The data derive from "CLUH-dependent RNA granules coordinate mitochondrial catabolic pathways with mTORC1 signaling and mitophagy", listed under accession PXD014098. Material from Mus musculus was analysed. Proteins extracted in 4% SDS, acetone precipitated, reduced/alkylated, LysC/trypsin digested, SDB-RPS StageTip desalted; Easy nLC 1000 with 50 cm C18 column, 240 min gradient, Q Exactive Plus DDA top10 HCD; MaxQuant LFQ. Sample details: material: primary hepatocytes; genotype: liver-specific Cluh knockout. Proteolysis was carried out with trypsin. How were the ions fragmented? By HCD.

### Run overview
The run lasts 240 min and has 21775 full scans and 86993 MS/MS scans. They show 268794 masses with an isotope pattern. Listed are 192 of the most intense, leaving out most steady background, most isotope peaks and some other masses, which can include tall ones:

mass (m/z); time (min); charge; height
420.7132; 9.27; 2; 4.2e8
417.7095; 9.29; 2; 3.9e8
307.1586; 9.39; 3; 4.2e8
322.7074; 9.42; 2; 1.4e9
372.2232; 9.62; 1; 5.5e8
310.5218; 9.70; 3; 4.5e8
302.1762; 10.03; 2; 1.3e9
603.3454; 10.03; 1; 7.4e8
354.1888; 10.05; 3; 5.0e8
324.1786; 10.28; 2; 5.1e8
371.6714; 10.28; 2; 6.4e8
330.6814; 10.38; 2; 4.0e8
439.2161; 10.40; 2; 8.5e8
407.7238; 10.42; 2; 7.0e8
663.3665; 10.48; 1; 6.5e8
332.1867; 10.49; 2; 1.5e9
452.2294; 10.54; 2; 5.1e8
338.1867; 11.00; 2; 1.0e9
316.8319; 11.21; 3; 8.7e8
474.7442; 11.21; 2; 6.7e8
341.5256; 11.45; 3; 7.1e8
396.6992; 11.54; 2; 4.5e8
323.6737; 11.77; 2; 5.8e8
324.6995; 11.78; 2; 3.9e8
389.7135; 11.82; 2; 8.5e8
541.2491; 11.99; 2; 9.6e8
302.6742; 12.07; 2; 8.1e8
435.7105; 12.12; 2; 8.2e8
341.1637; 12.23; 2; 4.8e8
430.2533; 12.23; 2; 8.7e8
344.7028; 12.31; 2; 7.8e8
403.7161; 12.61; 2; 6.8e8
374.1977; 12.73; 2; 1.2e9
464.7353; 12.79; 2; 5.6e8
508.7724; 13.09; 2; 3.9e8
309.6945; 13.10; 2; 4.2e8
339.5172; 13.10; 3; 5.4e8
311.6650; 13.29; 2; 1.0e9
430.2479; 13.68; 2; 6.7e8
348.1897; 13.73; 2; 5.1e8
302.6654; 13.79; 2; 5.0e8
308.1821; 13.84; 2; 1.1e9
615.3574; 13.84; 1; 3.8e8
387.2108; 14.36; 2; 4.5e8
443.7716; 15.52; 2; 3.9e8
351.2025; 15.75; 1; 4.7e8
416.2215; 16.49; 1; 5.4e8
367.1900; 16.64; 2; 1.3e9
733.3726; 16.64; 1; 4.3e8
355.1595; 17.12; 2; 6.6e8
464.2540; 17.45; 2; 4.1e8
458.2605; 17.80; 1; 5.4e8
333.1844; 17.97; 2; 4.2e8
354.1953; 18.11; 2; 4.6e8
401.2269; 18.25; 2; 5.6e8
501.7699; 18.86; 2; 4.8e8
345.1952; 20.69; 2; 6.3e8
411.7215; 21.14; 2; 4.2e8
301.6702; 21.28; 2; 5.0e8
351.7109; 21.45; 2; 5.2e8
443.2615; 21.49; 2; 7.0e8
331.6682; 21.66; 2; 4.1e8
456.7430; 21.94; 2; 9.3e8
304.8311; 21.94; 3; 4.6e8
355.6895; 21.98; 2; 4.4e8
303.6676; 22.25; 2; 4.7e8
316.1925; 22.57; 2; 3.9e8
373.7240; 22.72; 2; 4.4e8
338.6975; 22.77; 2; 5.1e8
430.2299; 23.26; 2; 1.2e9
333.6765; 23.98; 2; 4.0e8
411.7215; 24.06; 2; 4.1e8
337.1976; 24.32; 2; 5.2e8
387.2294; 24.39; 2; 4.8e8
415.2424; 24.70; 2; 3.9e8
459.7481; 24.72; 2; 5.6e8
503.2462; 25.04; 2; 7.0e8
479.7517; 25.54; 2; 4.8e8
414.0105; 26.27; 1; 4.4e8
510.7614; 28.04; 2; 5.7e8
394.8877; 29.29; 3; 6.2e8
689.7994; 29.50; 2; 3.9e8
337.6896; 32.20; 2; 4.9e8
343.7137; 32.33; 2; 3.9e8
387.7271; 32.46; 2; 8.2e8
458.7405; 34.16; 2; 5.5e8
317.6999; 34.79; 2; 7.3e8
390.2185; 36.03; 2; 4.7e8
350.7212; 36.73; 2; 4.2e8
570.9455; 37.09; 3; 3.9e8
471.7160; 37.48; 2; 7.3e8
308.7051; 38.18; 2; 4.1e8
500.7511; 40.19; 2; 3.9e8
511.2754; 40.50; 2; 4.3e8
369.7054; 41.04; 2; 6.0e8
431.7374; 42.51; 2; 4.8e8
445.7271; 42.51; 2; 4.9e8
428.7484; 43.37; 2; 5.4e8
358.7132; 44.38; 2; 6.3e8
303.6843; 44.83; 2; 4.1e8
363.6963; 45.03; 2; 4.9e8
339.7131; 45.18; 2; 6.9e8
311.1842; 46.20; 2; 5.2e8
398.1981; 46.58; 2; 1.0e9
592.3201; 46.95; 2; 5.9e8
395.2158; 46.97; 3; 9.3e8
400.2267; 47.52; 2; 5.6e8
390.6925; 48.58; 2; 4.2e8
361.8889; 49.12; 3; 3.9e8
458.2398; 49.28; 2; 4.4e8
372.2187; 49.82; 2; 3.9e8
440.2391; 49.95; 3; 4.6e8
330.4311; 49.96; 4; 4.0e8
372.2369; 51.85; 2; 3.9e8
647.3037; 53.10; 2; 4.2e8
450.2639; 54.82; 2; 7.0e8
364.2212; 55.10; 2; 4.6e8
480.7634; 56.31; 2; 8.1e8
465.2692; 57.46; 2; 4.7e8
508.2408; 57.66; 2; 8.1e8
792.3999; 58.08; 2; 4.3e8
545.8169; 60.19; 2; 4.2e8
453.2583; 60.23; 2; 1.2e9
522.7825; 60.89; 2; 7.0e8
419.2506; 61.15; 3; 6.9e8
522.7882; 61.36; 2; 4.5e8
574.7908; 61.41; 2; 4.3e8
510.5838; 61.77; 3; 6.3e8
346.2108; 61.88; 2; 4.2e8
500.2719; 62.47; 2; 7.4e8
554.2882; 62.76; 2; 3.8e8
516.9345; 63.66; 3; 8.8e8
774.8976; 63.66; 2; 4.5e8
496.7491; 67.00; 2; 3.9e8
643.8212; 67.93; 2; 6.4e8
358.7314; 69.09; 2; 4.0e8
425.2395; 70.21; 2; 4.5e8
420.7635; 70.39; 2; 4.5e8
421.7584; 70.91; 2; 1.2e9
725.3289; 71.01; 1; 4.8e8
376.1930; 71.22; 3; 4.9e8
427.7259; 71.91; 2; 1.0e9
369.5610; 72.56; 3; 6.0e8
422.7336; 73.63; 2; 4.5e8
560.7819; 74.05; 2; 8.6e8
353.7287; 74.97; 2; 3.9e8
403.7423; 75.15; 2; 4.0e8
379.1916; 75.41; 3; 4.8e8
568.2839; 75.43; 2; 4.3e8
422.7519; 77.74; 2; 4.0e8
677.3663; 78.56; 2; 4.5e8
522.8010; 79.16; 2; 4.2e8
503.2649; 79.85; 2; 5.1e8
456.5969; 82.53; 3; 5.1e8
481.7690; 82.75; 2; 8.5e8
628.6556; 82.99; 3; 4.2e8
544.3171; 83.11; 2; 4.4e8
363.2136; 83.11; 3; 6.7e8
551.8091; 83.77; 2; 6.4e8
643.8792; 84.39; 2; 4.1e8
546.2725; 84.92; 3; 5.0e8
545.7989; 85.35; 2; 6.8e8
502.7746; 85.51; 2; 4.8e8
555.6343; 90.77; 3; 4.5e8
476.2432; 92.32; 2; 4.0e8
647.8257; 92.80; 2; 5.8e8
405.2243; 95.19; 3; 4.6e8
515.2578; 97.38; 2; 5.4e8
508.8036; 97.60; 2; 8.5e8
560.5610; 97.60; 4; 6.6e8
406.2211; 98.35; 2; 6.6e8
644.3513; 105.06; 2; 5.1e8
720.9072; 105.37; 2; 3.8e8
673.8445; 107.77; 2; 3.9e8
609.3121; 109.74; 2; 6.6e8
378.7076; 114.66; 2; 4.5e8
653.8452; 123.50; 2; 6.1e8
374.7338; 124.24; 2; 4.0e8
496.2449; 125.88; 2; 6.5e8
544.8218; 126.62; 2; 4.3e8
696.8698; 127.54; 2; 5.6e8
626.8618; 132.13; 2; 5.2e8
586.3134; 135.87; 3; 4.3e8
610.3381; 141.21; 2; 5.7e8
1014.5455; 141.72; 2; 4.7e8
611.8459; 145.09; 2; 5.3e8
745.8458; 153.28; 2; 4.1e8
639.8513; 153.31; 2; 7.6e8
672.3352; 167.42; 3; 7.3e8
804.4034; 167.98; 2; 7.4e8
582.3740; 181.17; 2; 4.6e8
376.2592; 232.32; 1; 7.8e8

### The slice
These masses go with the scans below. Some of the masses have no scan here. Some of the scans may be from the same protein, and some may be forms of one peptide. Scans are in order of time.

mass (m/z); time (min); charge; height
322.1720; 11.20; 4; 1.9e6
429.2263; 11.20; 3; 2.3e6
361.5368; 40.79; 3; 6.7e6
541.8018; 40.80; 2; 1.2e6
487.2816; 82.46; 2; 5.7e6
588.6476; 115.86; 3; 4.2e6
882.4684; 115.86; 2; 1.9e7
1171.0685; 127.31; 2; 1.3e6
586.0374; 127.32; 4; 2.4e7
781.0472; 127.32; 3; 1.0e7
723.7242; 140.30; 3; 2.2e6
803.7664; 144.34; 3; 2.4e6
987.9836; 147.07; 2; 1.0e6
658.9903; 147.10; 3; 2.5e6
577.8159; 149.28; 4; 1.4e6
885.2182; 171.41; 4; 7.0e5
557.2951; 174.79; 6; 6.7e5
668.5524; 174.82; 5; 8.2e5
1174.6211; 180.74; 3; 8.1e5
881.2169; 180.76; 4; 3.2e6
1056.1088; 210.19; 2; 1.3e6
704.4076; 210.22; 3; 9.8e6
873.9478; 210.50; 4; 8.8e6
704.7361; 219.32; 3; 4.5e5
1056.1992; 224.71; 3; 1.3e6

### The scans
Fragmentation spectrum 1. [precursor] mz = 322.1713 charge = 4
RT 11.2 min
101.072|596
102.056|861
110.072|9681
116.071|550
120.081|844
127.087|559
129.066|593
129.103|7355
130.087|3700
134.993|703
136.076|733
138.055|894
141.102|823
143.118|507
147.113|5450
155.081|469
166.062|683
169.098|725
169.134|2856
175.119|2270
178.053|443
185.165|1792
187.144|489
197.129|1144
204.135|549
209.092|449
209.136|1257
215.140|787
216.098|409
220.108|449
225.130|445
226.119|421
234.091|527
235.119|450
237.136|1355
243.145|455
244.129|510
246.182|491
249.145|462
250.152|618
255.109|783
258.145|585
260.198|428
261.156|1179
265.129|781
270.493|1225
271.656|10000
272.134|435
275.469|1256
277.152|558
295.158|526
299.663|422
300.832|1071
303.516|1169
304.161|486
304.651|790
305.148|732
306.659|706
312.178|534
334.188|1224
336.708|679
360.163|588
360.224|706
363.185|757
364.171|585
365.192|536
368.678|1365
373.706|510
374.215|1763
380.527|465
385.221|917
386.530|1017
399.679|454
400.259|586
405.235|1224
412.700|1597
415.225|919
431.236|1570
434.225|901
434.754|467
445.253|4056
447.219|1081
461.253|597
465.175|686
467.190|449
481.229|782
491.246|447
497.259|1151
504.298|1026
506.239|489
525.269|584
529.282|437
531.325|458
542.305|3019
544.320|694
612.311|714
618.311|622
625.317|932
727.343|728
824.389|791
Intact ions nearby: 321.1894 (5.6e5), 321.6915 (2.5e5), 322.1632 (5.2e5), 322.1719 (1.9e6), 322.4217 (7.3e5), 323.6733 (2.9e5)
Candidate: KPVHPN[Deamidated]DHVNK
Confidence: 99%
Source protein: Fumarate hydratase, mitochondrial (Fh, P97807)
Peaks accounted for: 110.072 = imm(H), 129.103 = y1-H2O, 130.087 = y1-NH3, 147.113 = y1, 169.134 = PV-CO internal, 197.129 = PV internal, 235.119 = HP internal, 237.136 = VH internal, 243.145 = y2-H2O, 244.129 = y2-NH3, 249.145 = y4 2+, 261.156 = y2, 271.656 = b5-NH3 2+, 275.469 = y7 3+, 306.659 = y5 2+, 334.188 = PVH internal, 360.224 = y3, 364.171 = y6 2+, 380.527 = b10 3+, 386.530 = y10 3+, 412.700 = y7 2+, 445.253 = b4-NH3, 465.175 = HPN[Deamidated]D internal, 467.190 = N[Deamidated]DHV internal, 481.229 = y8 2+, 542.305 = b5-NH3, 612.311 = y5, 727.343 = y6, 824.389 = y7

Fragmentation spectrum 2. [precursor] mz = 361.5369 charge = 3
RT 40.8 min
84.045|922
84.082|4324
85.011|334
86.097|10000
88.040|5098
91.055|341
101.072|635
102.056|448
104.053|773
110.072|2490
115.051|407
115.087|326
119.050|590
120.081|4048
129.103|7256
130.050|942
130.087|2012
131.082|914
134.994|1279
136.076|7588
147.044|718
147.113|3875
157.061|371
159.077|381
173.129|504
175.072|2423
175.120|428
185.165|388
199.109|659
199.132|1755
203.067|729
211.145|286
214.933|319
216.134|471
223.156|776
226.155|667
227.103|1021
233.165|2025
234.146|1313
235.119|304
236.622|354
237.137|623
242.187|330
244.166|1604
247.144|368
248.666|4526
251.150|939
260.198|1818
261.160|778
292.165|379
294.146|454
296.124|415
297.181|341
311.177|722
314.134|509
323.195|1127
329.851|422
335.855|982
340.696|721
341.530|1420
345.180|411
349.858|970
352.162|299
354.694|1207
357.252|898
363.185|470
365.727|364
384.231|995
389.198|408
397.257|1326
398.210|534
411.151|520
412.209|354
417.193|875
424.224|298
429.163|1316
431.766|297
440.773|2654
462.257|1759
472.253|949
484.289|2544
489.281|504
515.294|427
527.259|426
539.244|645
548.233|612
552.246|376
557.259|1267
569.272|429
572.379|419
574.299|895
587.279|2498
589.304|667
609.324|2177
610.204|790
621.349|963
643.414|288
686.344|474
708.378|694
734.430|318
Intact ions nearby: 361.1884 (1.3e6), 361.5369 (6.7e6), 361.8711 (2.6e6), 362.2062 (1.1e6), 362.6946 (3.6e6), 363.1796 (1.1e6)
Candidate: DSIRDVHIK
Confidence: 99%
Source protein: 5'-nucleotidase domain-containing protein 3 (Nt5dc3, Q3UHB1)
Peaks accounted for: 84.082 = imm(K-NH3), 86.097 = imm(L/I), 88.040 = a1, 110.072 = imm(H), 129.103 = y1-H2O, 130.087 = y1-NH3, 147.113 = y1, 175.072 = a2, 199.132 = y3 2+, 203.067 = b2, 242.187 = y2-H2O, 248.666 = y4 2+, 260.198 = y2, 294.146 = b5 2+, 323.195 = y8 3+, 352.162 = DVH internal, 384.231 = y6 2+, 397.257 = y3, 412.209 = b7 2+, 431.766 = y7-H2O 2+, 440.773 = y7 2+, 472.253 = b4, 484.289 = y8 2+, 569.272 = b5-H2O, 587.279 = b5, 686.344 = b6

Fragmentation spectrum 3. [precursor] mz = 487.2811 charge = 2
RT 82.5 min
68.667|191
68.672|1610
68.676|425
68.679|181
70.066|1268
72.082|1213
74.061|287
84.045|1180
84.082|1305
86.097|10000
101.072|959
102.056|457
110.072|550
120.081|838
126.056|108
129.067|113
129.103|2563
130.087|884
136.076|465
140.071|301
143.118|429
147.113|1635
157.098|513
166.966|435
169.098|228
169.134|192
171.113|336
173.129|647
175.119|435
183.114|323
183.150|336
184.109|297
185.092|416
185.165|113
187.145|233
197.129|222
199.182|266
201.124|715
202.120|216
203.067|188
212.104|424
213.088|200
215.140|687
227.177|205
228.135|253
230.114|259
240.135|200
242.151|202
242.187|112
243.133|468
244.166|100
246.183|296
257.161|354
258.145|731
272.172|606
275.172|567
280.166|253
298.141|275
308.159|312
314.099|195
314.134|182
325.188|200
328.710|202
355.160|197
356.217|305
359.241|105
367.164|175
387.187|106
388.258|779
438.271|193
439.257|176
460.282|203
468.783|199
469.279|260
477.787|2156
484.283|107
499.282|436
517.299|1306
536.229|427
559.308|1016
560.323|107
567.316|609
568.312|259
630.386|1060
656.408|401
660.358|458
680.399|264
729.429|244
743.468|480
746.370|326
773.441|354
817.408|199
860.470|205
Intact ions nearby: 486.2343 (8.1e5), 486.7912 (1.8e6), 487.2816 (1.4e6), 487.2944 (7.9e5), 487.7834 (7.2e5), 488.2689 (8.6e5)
Candidate: LSLTPTDVK
Confidence: 80%
Source protein: Ataxin-2-like protein (Atxn2l, Q7TQH0), if the peptide is right
Peaks accounted for: 70.066 = imm(P), 72.082 = imm(V), 74.061 = imm(T), 84.082 = imm(K-NH3), 86.097 = imm(L/I), 129.103 = y1-H2O, 130.087 = y1-NH3, 147.113 = y1, 173.129 = a2, 183.114 = b2-H2O, 201.124 = b2, 246.183 = y2, 314.134 = PTD internal, 559.308 = y5, 660.358 = y6, 773.441 = y7, 860.470 = y8

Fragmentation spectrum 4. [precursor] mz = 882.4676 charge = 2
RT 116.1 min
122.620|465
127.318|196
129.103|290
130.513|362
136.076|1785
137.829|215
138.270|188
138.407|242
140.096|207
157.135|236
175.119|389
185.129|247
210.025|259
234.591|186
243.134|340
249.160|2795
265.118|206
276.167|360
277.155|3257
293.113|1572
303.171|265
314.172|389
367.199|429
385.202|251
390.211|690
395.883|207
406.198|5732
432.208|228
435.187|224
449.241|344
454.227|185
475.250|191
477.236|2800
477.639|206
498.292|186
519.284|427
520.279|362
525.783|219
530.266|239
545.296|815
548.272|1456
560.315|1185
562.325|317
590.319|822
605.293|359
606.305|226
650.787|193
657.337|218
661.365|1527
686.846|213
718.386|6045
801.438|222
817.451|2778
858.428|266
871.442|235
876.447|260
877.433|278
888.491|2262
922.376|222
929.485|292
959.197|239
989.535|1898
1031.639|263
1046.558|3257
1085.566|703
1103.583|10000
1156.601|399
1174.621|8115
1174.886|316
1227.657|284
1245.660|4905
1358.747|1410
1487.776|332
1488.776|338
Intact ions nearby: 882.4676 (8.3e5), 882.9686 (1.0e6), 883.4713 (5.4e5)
Candidate: IYELAAGGTAVGTGLNTR
Confidence: 99%
Source protein: Fumarate hydratase, mitochondrial (Fh, P97807)
Peaks accounted for: 136.076 = imm(Y), 157.135 = LA-CO internal, 175.119 = y1, 185.129 = LA internal, 243.134 = EL internal, 249.160 = a2, 265.118 = YE-CO internal, 276.167 = y2, 277.155 = b2, 293.113 = YE internal, 314.172 = ELA internal, 390.211 = y3, 406.198 = b3, 477.236 = YELA internal, 519.284 = b4, 560.315 = y5, 562.325 = a5, 590.319 = b5, 661.365 = b6, 718.386 = b7, 817.451 = y8, 858.428 = b9-H2O, 876.447 = b9, 888.491 = y9, 929.485 = b10-H2O, 989.535 = y10, 1046.558 = b11, 1085.566 = b12-H2O, 1103.583 = b12, 1156.601 = y13-H2O, 1174.621 = y13, 1227.657 = y14-H2O, 1245.660 = y14, 1358.747 = y15, 1487.776 = y16, 1488.776 = b16

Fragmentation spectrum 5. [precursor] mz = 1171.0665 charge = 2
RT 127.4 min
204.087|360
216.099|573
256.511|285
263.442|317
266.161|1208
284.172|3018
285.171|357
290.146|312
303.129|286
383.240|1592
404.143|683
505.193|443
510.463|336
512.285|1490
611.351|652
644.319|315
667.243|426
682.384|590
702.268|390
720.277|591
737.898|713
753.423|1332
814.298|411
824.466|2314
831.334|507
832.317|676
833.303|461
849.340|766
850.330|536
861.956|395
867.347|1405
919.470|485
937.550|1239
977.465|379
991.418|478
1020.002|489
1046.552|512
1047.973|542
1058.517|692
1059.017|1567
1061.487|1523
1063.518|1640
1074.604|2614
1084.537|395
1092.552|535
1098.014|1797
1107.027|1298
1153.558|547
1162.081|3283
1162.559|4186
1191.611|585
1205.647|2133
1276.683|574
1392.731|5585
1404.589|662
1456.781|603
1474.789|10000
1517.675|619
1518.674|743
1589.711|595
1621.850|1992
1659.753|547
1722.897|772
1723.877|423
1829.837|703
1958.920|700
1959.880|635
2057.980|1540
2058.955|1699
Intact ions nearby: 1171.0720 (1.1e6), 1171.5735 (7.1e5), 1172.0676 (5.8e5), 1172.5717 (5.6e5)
Candidate: SQSSNDTFPTAMHIAAAVEVHK
Confidence: 99%
Source protein: Fumarate hydratase, mitochondrial (Fh, P97807)
Peaks accounted for: 216.099 = b2, 266.161 = y2-H2O, 284.172 = y2, 303.129 = b3, 383.240 = y3, 404.143 = SSND internal, 512.285 = y4, 611.351 = y5, 682.384 = y6, 702.268 = b7-H2O, 720.277 = b7, 737.898 = y14 2+, 753.423 = y7, 824.466 = y8, 849.340 = b8-H2O, 850.330 = b8-NH3, 861.956 = y16 2+, 867.347 = b8, 919.470 = y17 2+, 937.550 = y9, 1020.002 = y19 2+, 1063.518 = y20 2+, 1074.604 = y10, 1098.014 = b21 2+, 1162.081 = prec-H2O 2+, 1162.559 = prec-NH3 2+, 1205.647 = y11, 1276.683 = y12, 1404.589 = b13, 1456.781 = y14-H2O, 1474.789 = y14, 1517.675 = b14, 1518.674 = b14 isotope, 1621.850 = y15, 1659.753 = b16, 1722.897 = y16, 1829.837 = b18, 1958.920 = b19, 2057.980 = b20

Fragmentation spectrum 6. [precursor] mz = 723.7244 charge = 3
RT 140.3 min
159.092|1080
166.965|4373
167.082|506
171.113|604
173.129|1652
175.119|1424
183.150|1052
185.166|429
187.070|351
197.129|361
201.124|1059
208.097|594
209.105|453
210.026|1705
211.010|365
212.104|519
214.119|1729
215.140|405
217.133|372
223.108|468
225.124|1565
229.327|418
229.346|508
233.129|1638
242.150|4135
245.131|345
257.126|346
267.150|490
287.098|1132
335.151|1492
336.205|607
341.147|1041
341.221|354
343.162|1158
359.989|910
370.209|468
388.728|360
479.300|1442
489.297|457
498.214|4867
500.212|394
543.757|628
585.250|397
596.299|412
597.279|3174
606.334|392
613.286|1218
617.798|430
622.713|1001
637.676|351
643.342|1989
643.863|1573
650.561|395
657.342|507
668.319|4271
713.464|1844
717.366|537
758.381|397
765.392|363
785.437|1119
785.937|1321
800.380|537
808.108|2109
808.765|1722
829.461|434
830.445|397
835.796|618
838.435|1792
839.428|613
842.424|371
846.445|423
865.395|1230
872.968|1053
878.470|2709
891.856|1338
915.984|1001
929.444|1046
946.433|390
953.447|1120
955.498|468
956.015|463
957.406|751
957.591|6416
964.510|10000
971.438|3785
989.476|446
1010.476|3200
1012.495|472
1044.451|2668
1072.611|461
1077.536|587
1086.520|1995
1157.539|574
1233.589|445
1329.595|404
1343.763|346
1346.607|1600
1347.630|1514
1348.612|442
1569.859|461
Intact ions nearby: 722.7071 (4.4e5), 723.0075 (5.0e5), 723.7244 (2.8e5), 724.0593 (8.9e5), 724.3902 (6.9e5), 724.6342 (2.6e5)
Candidate: LQPSSSPETGLDPFPSRILK
Confidence: 90%
Source protein: Ataxin-2-like protein (Atxn2l, Q7TQH0)
Peaks accounted for: 225.124 = b2-NH3, 242.150 = b2, 479.300 = y8 2+, 585.250 = PSSSPE internal, 613.286 = PETGLD internal, 643.342 = y18 3+, 713.464 = y6, 785.437 = y14 2+, 785.937 = y14 2+ isotope, 915.984 = y17 2+, 955.498 = b18 2+, 956.015 = y18-NH3 2+, 957.591 = y8, 964.510 = y18 2+, 1072.611 = y9, 1343.763 = y12, 1569.859 = y14

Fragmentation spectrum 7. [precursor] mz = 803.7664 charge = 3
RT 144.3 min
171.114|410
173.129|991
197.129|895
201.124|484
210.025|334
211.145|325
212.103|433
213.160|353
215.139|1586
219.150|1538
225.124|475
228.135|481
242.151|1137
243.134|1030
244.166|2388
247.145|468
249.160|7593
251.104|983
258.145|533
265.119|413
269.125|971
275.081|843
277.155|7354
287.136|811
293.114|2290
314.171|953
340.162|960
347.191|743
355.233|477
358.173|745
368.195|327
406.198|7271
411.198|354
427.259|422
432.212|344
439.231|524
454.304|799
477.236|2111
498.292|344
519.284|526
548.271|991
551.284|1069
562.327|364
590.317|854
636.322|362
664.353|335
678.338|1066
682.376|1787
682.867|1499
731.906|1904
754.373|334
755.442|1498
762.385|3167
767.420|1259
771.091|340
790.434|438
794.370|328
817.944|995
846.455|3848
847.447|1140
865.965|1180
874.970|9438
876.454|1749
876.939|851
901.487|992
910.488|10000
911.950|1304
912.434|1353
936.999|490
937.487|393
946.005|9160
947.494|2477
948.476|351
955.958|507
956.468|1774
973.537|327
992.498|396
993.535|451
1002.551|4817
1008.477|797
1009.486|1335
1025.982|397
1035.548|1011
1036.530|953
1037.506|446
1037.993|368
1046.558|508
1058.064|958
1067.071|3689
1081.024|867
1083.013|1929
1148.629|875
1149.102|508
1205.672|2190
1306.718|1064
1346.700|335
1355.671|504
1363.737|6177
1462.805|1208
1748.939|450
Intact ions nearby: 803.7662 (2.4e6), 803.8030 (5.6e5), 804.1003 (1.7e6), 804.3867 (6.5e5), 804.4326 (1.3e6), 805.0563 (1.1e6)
Compared with scan 4, this peptide measures about 645.36 Da heavier. The peaks in common include that scan's b2, b3, b4, b5, b9 and b11. Shifted by that mass: that scan's y3 to 1035.548 (y9 here), y5 to 1205.672 (y11 here), y8 to 1462.805 (y14 here).
Candidate: IYELAAGGTAVGTGLNTRIGFAEK
Confidence: 99%
Source protein: Fumarate hydratase, mitochondrial (Fh, P97807)
Peaks accounted for: 171.114 = AV internal, 215.139 = EL-CO internal, 225.124 = EL-H2O internal, 228.135 = LN internal, 243.134 = EL internal, 249.160 = a2, 258.145 = y2-H2O, 265.119 = YE-CO internal, 277.155 = b2, 287.136 = AGGT internal, 293.114 = YE internal, 314.171 = ELA internal, 347.191 = y3, 406.198 = b3, 477.236 = y4-NH3, 519.284 = b4, 551.284 = y5, 562.327 = a5, 590.317 = b5, 682.376 = y13 2+, 731.906 = y14 2+, 767.420 = y15 2+, 817.944 = y16 2+, 846.455 = y17 2+, 865.965 = y18-H2O 2+, 874.970 = y18 2+, 876.454 = b9, 901.487 = y19-H2O 2+, 910.488 = y19 2+, 936.999 = y20-H2O 2+, 937.487 = y20-NH3 2+, 946.005 = y20 2+, 947.494 = b10, 993.535 = y21-H2O 2+, 1002.551 = y21 2+, 1035.548 = y9, 1046.558 = b11, 1058.064 = y22-H2O 2+, 1067.071 = y22 2+, 1148.629 = y10, 1205.672 = y11, 1306.718 = y12, 1346.700 = y13-NH3, 1363.737 = y13, 1462.805 = y14, 1748.939 = y18

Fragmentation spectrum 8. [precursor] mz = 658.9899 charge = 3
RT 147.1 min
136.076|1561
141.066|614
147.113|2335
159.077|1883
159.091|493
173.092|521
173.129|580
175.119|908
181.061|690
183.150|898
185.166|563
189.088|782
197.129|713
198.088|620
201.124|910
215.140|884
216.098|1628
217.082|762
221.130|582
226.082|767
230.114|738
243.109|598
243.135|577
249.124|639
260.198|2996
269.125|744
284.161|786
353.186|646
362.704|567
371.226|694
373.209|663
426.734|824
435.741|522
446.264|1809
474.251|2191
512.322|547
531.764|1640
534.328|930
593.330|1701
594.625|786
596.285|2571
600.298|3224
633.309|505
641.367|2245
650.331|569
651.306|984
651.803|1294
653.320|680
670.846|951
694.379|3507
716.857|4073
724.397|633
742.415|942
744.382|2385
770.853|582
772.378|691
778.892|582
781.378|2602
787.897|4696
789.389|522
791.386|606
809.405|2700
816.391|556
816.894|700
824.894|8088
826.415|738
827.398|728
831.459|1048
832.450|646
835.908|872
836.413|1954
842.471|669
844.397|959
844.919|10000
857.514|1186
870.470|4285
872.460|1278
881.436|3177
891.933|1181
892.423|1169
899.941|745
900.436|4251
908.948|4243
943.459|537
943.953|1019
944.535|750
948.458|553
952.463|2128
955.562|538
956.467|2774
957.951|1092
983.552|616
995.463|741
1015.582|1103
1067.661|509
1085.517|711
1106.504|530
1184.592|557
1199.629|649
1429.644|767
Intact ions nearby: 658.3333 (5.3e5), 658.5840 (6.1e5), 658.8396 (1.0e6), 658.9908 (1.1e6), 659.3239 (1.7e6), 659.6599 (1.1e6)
Candidate: ASQNSFRVEFDTFGELK
Confidence: 99%
Source protein: Fumarate hydratase, mitochondrial (Fh, P97807)
Peaks accounted for: 141.066 = b2-H2O, 147.113 = y1, 159.077 = b2, 189.088 = DT-CO internal, 198.088 = SQ-H2O internal, 215.140 = EL-CO internal, 216.098 = SQ internal, 217.082 = DT internal, 221.130 = TF-CO internal, 243.109 = QN internal, 243.135 = EL internal, 249.124 = TF internal, 260.198 = y2, 269.125 = b3-H2O, 371.226 = y3-H2O, 446.264 = y4, 593.330 = y5, 653.320 = prec-NH3 3+, 670.846 = y11 2+, 694.379 = y6, 744.382 = y12 2+, 778.892 = y13-H2O 2+, 787.897 = y13 2+, 791.386 = b7, 809.405 = y7, 835.908 = y14-H2O 2+, 836.413 = y14-NH3 2+, 844.919 = y14 2+, 899.941 = y15-H2O 2+, 900.436 = y15-NH3 2+, 908.948 = y15 2+, 943.459 = y16-H2O 2+, 943.953 = y16-NH3 2+, 952.463 = y16 2+, 956.467 = y8, 1085.517 = y9, 1184.592 = y10

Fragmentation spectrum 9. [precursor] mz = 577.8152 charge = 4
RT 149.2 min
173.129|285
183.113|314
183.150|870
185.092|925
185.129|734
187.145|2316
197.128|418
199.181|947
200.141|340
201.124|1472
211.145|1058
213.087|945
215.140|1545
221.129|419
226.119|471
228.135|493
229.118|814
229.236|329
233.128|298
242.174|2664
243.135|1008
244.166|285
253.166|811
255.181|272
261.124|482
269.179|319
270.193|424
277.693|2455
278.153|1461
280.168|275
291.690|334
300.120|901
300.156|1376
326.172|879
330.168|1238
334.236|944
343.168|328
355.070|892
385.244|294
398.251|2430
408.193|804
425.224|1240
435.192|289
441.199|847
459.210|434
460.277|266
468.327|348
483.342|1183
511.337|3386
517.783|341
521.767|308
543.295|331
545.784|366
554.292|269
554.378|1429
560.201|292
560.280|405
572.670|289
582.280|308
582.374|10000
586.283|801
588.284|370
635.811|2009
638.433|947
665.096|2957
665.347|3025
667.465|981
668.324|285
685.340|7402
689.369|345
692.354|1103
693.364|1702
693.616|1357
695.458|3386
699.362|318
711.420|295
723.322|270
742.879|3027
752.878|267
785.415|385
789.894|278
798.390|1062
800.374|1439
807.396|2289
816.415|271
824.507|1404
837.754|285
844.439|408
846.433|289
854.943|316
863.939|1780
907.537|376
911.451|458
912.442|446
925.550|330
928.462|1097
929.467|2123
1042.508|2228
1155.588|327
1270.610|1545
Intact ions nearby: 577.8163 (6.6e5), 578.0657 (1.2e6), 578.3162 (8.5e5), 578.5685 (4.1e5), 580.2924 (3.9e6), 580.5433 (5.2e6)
Candidate: LRQLALETIDINKDPYFMK
Confidence: 99%
Source protein: Splicing factor 3A subunit 2 (Sf3a2, G3UVU2)
Peaks accounted for: 185.092 = DP-CO internal, 185.129 = LA internal, 187.145 = TI-CO internal, 197.128 = TI-H2O internal, 200.141 = IN-CO internal, 201.124 = ID-CO internal, 213.087 = DP internal, 215.140 = TI internal, 228.135 = IN internal, 229.118 = ID internal, 243.135 = LE internal, 253.166 = b2-NH3, 261.124 = y2-NH3, 270.193 = b2, 278.153 = y2, 291.690 = b5 2+, 330.168 = TID internal, 398.251 = b3, 408.193 = y3-NH3, 425.224 = y3, 459.210 = ETID internal, 483.342 = a4, 511.337 = b4, 554.378 = a5, 582.374 = b5, 588.284 = y4, 635.811 = y10 2+, 667.465 = a6, 685.340 = y5, 692.354 = y11 2+, 695.458 = b6, 742.879 = y12 2+, 798.390 = y13-H2O 2+, 800.374 = y6, 807.396 = y13 2+, 824.507 = b7, 854.943 = y14-H2O 2+, 863.939 = y14 2+, 907.537 = b8-H2O, 925.550 = b8, 928.462 = y7, 1042.508 = y8, 1155.588 = y9, 1270.610 = y10

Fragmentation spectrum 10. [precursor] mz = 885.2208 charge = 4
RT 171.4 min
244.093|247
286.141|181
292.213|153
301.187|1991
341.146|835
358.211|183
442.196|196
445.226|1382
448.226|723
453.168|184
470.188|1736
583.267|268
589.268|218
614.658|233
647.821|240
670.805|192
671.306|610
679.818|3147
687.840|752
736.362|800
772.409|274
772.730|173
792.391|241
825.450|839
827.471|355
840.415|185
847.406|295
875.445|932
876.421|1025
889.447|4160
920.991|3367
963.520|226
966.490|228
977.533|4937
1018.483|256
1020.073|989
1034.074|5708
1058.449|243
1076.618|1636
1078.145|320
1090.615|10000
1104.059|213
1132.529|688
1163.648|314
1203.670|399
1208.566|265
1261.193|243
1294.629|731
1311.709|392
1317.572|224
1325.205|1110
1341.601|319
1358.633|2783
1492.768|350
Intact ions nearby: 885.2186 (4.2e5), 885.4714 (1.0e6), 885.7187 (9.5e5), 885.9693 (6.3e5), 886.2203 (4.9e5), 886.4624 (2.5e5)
Candidate: IANDIRFLGSGPRSGLGELILPENEPGSSIM[Oxidation]PGK
Confidence: 90%
Source protein: Fumarate hydratase, mitochondrial (Fh, P97807)
Peaks accounted for: 244.093 = EN internal, 301.187 = y3, 341.146 = PEN internal, 445.226 = y9 2+, 448.226 = y4, 470.188 = PENE internal, 589.268 = PGSSIM[Oxidation] internal, 647.821 = y13-CH4SO 2+, 670.805 = y13-H2O 2+, 671.306 = y13-NH3 2+, 679.818 = y13 2+, 736.362 = y14 2+, 792.391 = y8, 825.450 = y9-CH4SO, 889.447 = y9, 920.991 = b18 2+, 977.533 = b19 2+, 1018.483 = y10, 1034.074 = b20 2+, 1090.615 = b21 2+, 1132.529 = y11, 1203.670 = b23 2+, 1294.629 = y13-CH4SO, 1325.205 = b25 2+, 1341.601 = y13-NH3, 1358.633 = y13

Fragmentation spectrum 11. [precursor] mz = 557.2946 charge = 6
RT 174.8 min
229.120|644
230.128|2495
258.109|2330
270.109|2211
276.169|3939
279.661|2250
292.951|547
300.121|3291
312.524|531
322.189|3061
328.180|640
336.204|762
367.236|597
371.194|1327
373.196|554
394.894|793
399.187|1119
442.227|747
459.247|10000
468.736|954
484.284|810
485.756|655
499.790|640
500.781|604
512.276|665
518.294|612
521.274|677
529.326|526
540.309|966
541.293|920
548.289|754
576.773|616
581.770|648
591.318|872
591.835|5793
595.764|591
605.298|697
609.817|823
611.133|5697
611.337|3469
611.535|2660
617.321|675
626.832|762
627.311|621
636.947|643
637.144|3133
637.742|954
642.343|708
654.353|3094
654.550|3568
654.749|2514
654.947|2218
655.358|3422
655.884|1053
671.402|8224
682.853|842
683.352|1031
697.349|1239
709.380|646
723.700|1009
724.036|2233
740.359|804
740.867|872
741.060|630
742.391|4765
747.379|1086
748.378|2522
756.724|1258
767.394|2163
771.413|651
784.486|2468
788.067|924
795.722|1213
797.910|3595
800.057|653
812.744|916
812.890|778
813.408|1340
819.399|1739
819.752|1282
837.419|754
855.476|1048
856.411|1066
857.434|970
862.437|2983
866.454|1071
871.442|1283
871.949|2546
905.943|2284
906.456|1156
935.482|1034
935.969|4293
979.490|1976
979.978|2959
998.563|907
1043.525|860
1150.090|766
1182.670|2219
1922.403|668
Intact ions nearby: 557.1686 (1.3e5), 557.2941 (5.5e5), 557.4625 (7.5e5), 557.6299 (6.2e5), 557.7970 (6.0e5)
Candidate: ASEPAGGPRREDIVDTMVFKPSDVLLVHFR
Confidence: 90%
Source protein: Ataxin-2-like protein (Atxn2l, Q7TQH0)
Peaks accounted for: 230.128 = y3 2+, 270.109 = b3-H2O, 279.661 = y4 2+, 300.121 = PSD internal, 322.189 = y2, 336.204 = y5 2+, 394.894 = y10 3+, 399.187 = PSDV internal, 442.227 = y3-NH3, 459.247 = y3, 499.790 = y8 2+, 512.276 = PSDVL internal, 540.309 = y4-H2O, 541.293 = y4-NH3, 591.835 = y10 2+, 655.884 = y11 2+, 671.402 = y5, 784.486 = y6, 819.399 = b23 3+, 1182.670 = y10

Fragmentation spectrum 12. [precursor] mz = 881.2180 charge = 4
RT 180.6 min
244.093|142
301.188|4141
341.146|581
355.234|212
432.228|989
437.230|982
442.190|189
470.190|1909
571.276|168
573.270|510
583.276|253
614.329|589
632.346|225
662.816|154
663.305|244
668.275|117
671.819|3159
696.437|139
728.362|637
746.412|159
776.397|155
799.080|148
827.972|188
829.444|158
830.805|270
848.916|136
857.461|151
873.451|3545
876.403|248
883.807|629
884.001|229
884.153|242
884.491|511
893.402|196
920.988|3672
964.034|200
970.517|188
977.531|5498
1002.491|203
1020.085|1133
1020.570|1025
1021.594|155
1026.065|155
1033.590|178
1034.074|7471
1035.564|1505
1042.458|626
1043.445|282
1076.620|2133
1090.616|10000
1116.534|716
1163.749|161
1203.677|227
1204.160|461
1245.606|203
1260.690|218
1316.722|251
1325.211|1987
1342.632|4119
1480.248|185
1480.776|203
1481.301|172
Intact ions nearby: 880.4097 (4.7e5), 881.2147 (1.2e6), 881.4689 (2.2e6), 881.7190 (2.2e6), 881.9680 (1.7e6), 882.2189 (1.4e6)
Compared with scan 10, the neutral mass is about 16.01 Da lighter. Recurring here: that scan's b18 2+, b19 2+, b20 2+, b21 2+, b25 2+ and y3. Shifted by that mass, divided by the ion's charge: that scan's y8 to 776.397, y9 to 873.451, y9 2+ to 437.230, y10 to 1002.491, y11 to 1116.534.
Candidate: IANDIRFLGSGPRSGLGELILPENEPGSSIMPGK
Confidence: 90%
Source protein: Fumarate hydratase, mitochondrial (Fh, P97807)
Peaks accounted for: 244.093 = EN internal, 301.188 = y3, 341.146 = PEN internal, 432.228 = y4, 437.230 = y9 2+, 470.190 = PENE internal, 573.270 = PGSSIM internal, 614.329 = b18 3+, 632.346 = y6, 662.816 = y13-H2O 2+, 663.305 = y13-NH3 2+, 671.819 = y13 2+, 728.362 = y14 2+, 776.397 = y8, 873.451 = y9, 883.807 = b25 3+, 920.988 = b18 2+, 977.531 = b19 2+, 1002.491 = y10, 1034.074 = b20 2+, 1090.616 = b21 2+, 1116.534 = y11, 1260.690 = b24 2+, 1325.211 = b25 2+, 1342.632 = y13

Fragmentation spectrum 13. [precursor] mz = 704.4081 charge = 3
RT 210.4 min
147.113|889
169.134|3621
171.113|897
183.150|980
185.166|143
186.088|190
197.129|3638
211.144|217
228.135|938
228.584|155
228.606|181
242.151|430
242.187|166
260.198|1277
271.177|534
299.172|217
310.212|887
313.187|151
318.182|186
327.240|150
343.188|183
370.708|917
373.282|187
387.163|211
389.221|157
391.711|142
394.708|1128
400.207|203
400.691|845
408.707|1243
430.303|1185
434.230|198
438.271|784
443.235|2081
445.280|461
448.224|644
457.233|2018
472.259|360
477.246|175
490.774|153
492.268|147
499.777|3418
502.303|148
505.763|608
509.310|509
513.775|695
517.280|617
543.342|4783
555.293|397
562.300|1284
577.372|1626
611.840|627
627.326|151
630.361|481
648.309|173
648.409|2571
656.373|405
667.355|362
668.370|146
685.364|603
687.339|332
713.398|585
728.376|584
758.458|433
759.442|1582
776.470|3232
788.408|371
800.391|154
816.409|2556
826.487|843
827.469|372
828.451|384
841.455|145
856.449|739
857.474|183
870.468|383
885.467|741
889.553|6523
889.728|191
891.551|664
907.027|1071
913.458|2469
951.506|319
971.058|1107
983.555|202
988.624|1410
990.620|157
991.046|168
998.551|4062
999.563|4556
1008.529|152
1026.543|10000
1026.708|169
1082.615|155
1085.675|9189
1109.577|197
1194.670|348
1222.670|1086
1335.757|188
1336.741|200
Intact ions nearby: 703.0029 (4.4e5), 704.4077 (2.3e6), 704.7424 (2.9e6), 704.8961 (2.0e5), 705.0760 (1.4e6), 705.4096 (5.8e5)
Candidate: IGGATERMPIPVIQAFGILK
Confidence: 99%
Source protein: Fumarate hydratase, mitochondrial (Fh, P97807)
Peaks accounted for: 147.113 = y1, 169.134 = PV-CO internal, 171.113 = b2, 183.150 = PI-CO internal, 186.088 = GGA internal, 197.129 = PV internal, 211.144 = PI internal, 228.135 = b3, 242.151 = IQ internal, 242.187 = y2-H2O, 260.198 = y2, 271.177 = a4, 299.172 = b4, 310.212 = IPV internal, 313.187 = IQA internal, 318.182 = FGI internal, 343.188 = b7 2+, 373.282 = y3, 389.221 = AFGI internal, 408.707 = b8 2+, 430.303 = y4, 438.271 = PVIQ internal, 445.280 = y8 2+, 448.224 = b9-H2O 2+, 457.233 = b9 2+, 509.310 = PVIQA internal, 513.775 = b10 2+, 543.342 = y10 2+, 562.300 = b11 2+, 577.372 = y5, 611.840 = b12 2+, 648.409 = y6, 667.355 = b7-H2O, 685.364 = b7, 759.442 = y7-NH3, 776.470 = y7, 788.408 = a8, 816.409 = b8, 841.455 = b16 2+, 885.467 = a9, 889.553 = y8, 907.027 = y16 2+, 913.458 = b9, 971.058 = y18 2+, 988.624 = y9, 991.046 = y19-NH3 2+, 998.551 = a10, 999.563 = y19 2+, 1008.529 = b10-H2O, 1026.543 = b10, 1085.675 = y10, 1194.670 = a12, 1222.670 = b12, 1335.757 = b13

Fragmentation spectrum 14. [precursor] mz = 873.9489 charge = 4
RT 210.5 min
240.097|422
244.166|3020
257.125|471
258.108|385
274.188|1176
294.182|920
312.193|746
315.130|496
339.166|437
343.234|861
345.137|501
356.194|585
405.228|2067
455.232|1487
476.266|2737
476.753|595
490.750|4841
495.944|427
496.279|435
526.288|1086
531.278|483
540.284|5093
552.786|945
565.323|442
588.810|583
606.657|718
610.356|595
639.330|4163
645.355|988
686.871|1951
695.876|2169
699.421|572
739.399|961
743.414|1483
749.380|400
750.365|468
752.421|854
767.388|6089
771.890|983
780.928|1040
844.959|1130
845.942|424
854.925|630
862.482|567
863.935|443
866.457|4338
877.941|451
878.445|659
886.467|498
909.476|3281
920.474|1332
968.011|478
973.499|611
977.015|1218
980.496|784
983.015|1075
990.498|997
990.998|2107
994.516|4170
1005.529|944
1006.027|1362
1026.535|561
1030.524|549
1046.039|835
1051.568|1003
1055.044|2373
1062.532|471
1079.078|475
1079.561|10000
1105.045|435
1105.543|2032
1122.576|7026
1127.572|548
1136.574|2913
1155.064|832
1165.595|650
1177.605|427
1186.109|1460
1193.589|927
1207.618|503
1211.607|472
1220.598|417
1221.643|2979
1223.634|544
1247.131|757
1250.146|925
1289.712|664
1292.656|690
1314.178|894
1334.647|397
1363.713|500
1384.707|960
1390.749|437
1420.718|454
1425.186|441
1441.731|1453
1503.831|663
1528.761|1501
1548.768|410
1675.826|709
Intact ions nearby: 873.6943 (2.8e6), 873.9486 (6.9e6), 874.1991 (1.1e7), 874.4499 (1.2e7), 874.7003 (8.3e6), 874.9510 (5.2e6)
Candidate: IGRTHTQDAVPLTLGQEFSGYVQQVQYAMVR
Confidence: 99%
Source protein: Fumarate hydratase, mitochondrial (Fh, P97807)
Peaks accounted for: 240.097 = QE-H2O internal, 257.125 = QQ internal, 258.108 = QE internal, 274.188 = y2, 294.182 = PLT-H2O internal, 312.193 = PLT internal, 315.130 = QDA internal, 356.194 = VQQ internal, 405.228 = y3, 455.232 = b8 2+, 476.266 = y4, 490.750 = b9 2+, 531.278 = b10-H2O 2+, 540.284 = b10 2+, 565.323 = b5, 588.810 = b11 2+, 606.657 = b17 3+, 610.356 = PLTLGQ internal, 639.330 = y5, 645.355 = b12 2+, 686.871 = b13-H2O 2+, 695.876 = b13 2+, 743.414 = b14-H2O 2+, 750.365 = y6-NH3, 752.421 = b14 2+, 767.388 = y6, 780.928 = b15 2+, 844.959 = b16 2+, 866.457 = y7, 909.476 = b17 2+, 980.496 = b9, 983.015 = b18 2+, 994.516 = y8, 1026.535 = b19 2+, 1046.039 = b20-H2O 2+, 1051.568 = a10, 1055.044 = b20 2+, 1062.532 = b10-NH3, 1079.561 = b10, 1105.543 = y9-NH3, 1122.576 = y9, 1127.572 = b21-H2O 2+, 1136.574 = b21 2+, 1177.605 = b22-NH3 2+, 1186.109 = b22 2+, 1207.618 = y21 2+, 1221.643 = y10, 1250.146 = b23 2+, 1289.712 = b12, 1292.656 = y23 2+, 1314.178 = b24 2+, 1363.713 = b25 2+, 1384.707 = y11, 1390.749 = b13, 1441.731 = y12, 1503.831 = b14, 1528.761 = y13, 1675.826 = y14
Probably mixed in: HPQELLASADFHPVPSIIGFNNDEYGWIVPK (4+, m/z 873.44): 244.166 = y2, 343.234 = y3, 699.421 = y6, 862.482 = y7, 1220.598 = y10, 1334.647 = y11

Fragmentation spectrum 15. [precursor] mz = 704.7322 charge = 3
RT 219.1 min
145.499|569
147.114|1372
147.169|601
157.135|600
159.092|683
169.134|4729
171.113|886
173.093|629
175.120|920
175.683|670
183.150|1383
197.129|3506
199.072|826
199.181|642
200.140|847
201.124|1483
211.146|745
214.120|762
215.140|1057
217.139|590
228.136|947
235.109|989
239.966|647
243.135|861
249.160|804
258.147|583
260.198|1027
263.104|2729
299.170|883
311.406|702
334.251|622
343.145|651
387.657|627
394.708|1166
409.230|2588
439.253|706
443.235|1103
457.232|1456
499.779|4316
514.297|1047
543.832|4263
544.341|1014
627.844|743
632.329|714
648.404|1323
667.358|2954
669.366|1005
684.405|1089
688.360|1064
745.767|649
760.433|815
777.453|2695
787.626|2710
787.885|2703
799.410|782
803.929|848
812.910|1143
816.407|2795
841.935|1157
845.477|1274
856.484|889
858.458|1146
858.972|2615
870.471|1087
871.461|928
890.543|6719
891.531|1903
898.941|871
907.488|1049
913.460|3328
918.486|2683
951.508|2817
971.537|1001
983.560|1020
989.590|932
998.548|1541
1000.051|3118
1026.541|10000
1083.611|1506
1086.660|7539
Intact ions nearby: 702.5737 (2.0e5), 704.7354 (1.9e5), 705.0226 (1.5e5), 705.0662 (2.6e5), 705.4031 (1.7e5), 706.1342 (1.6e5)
Relative to scan 13, this peptide measures about 0.97 Da heavier. Shared peaks include that scan's b4, b8, b9, b9 2+, b10, y1, y2 and y6. Shifted by that mass, divided by the ion's charge: that scan's b16 2+ to 841.935, y7 to 777.453, y8 to 890.543, y9 to 989.590, y10 to 1086.660.
Candidate: IGGATERMPIPVIQ[Deamidated]AFGILK
Confidence: 98%
Source protein: Fumarate hydratase, mitochondrial (Fh, P97807)
Peaks accounted for: 147.114 = y1, 169.134 = PV-CO internal, 171.113 = b2, 173.093 = AT internal, 183.150 = PI-CO internal, 197.129 = PV internal, 200.140 = a3, 211.146 = PI internal, 215.140 = IQ[Deamidated]-CO internal, 228.136 = b3, 243.135 = IQ[Deamidated] internal, 260.198 = y2, 299.170 = b4, 439.253 = PVIQ[Deamidated] internal, 457.232 = b9 2+, 543.832 = y10 2+, 648.404 = y6, 667.358 = b7-H2O, 760.433 = y7-NH3, 777.453 = y7, 816.407 = b8, 841.935 = b16 2+, 870.471 = b17 2+, 890.543 = y8, 913.460 = b9, 918.486 = b18-NH3 2+, 971.537 = y18 2+, 983.560 = b19 2+, 989.590 = y9, 998.548 = a10, 1000.051 = y19 2+, 1026.541 = b10, 1086.660 = y10

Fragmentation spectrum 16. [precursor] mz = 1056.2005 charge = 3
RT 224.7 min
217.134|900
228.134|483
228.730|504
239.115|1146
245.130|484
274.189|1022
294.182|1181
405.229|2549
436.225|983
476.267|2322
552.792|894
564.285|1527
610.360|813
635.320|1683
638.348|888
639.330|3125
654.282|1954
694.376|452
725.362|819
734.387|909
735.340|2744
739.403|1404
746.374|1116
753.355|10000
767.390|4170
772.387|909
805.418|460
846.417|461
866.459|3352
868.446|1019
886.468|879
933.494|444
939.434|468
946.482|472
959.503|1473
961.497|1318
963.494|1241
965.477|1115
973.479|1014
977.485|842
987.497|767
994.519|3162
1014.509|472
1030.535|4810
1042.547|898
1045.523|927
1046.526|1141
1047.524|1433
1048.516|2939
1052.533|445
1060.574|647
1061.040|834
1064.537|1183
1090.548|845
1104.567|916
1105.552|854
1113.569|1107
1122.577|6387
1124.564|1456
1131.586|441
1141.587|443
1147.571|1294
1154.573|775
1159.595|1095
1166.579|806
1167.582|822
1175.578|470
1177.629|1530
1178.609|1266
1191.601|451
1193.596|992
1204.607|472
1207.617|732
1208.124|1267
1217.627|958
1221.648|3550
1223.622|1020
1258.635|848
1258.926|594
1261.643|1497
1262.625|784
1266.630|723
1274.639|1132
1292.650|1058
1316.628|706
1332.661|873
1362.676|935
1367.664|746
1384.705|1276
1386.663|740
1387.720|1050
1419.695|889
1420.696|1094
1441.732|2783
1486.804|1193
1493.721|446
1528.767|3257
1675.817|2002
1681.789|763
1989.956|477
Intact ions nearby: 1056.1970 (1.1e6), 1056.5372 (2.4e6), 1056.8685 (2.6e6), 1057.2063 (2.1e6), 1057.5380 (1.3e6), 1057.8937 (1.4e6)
Relative to scan 14, the neutral mass is about 326.19 Da lighter. The peaks in common include scan 14's y7, y8, y9, y10, y11, y12, y13 and y21 2+. Moved by the same mass, divided by the ion's charge: that scan's b14 to 1177.629 (b11 here), b17 2+ to 746.374 (b14 2+ here), b21 2+ to 973.479 (b18 2+ here).
Candidate: THTQDAVPLTLGQEFSGYVQQVQYAMVR
Confidence: 90%
Source protein: Fumarate hydratase, mitochondrial (Fh, P97807)
Peaks accounted for: 228.134 = VQ internal, 239.115 = b2, 274.189 = y2, 405.229 = y3, 476.267 = y4, 610.360 = PLTLGQ internal, 639.330 = y5, 654.282 = b6, 725.362 = a7, 735.340 = b7-H2O, 746.374 = b14 2+, 753.355 = b7, 767.390 = y6, 866.459 = y7, 963.494 = b9, 973.479 = b18 2+, 977.485 = y8-NH3, 994.519 = y8, 1046.526 = b10-H2O, 1047.524 = b10-NH3, 1064.537 = b10, 1105.552 = y9-NH3, 1122.577 = y9, 1177.629 = b11, 1191.601 = b22-H2O 2+, 1207.617 = y21 2+, 1208.124 = y21 2+ isotope, 1217.627 = b12-NH3, 1221.648 = y10, 1384.705 = y11, 1441.732 = y12, 1528.767 = y13, 1989.956 = y17

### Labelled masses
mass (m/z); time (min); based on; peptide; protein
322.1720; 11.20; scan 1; KPVHPN[Deamidated]DHVNK; Fh
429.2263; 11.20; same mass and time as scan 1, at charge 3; KPVHPN[Deamidated]DHVNK; Fh
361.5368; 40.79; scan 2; DSIRDVHIK; Nt5dc3
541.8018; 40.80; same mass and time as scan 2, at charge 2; DSIRDVHIK; Nt5dc3
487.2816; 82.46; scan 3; LSLTPTDVK (uncertain); Atxn2l, if the peptide is right
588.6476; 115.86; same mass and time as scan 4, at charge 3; IYELAAGGTAVGTGLNTR; Fh
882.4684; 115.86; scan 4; IYELAAGGTAVGTGLNTR; Fh
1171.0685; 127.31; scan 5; SQSSNDTFPTAMHIAAAVEVHK; Fh
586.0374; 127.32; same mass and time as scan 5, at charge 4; SQSSNDTFPTAMHIAAAVEVHK; Fh
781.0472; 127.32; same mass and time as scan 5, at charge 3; SQSSNDTFPTAMHIAAAVEVHK; Fh
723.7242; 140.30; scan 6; LQPSSSPETGLDPFPSRILK; Atxn2l
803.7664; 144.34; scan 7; IYELAAGGTAVGTGLNTRIGFAEK; Fh
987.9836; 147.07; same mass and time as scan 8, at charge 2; ASQNSFRVEFDTFGELK; Fh
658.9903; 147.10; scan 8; ASQNSFRVEFDTFGELK; Fh
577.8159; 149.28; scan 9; LRQLALETIDINKDPYFMK; Sf3a2
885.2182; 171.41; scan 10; IANDIRFLGSGPRSGLGELILPENEPGSSIM[Oxidation]PGK; Fh
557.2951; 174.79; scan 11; ASEPAGGPRREDIVDTMVFKPSDVLLVHFR; Atxn2l
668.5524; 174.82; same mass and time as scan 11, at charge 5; ASEPAGGPRREDIVDTMVFKPSDVLLVHFR; Atxn2l
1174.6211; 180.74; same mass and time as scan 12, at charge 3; IANDIRFLGSGPRSGLGELILPENEPGSSIMPGK; Fh
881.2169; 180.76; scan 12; IANDIRFLGSGPRSGLGELILPENEPGSSIMPGK; Fh
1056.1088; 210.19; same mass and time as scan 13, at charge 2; IGGATERMPIPVIQAFGILK; Fh
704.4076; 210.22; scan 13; IGGATERMPIPVIQAFGILK; Fh
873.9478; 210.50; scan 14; IGRTHTQDAVPLTLGQEFSGYVQQVQYAMVR; Fh
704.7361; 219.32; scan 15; IGGATERMPIPVIQ[Deamidated]AFGILK; Fh
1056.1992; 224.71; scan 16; THTQDAVPLTLGQEFSGYVQQVQYAMVR; Fh

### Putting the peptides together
- Scans 1, 4, 5, 7, 8, 10, 12, 13, 14, 15 and 16: 9 peptides of Fumarate hydratase, mitochondrial (Fh, P97807). These scans cover residues 42-58, 78-97, 170-202, 228-258, 266-289 and 335-368 of its 507 residues.
- Scans 6 and 11: 2 peptides of Ataxin-2-like protein (Atxn2l, Q7TQH0). These scans cover residues 165-194 and 557-576 of its 1049 residues. Scan 3 may belong here too.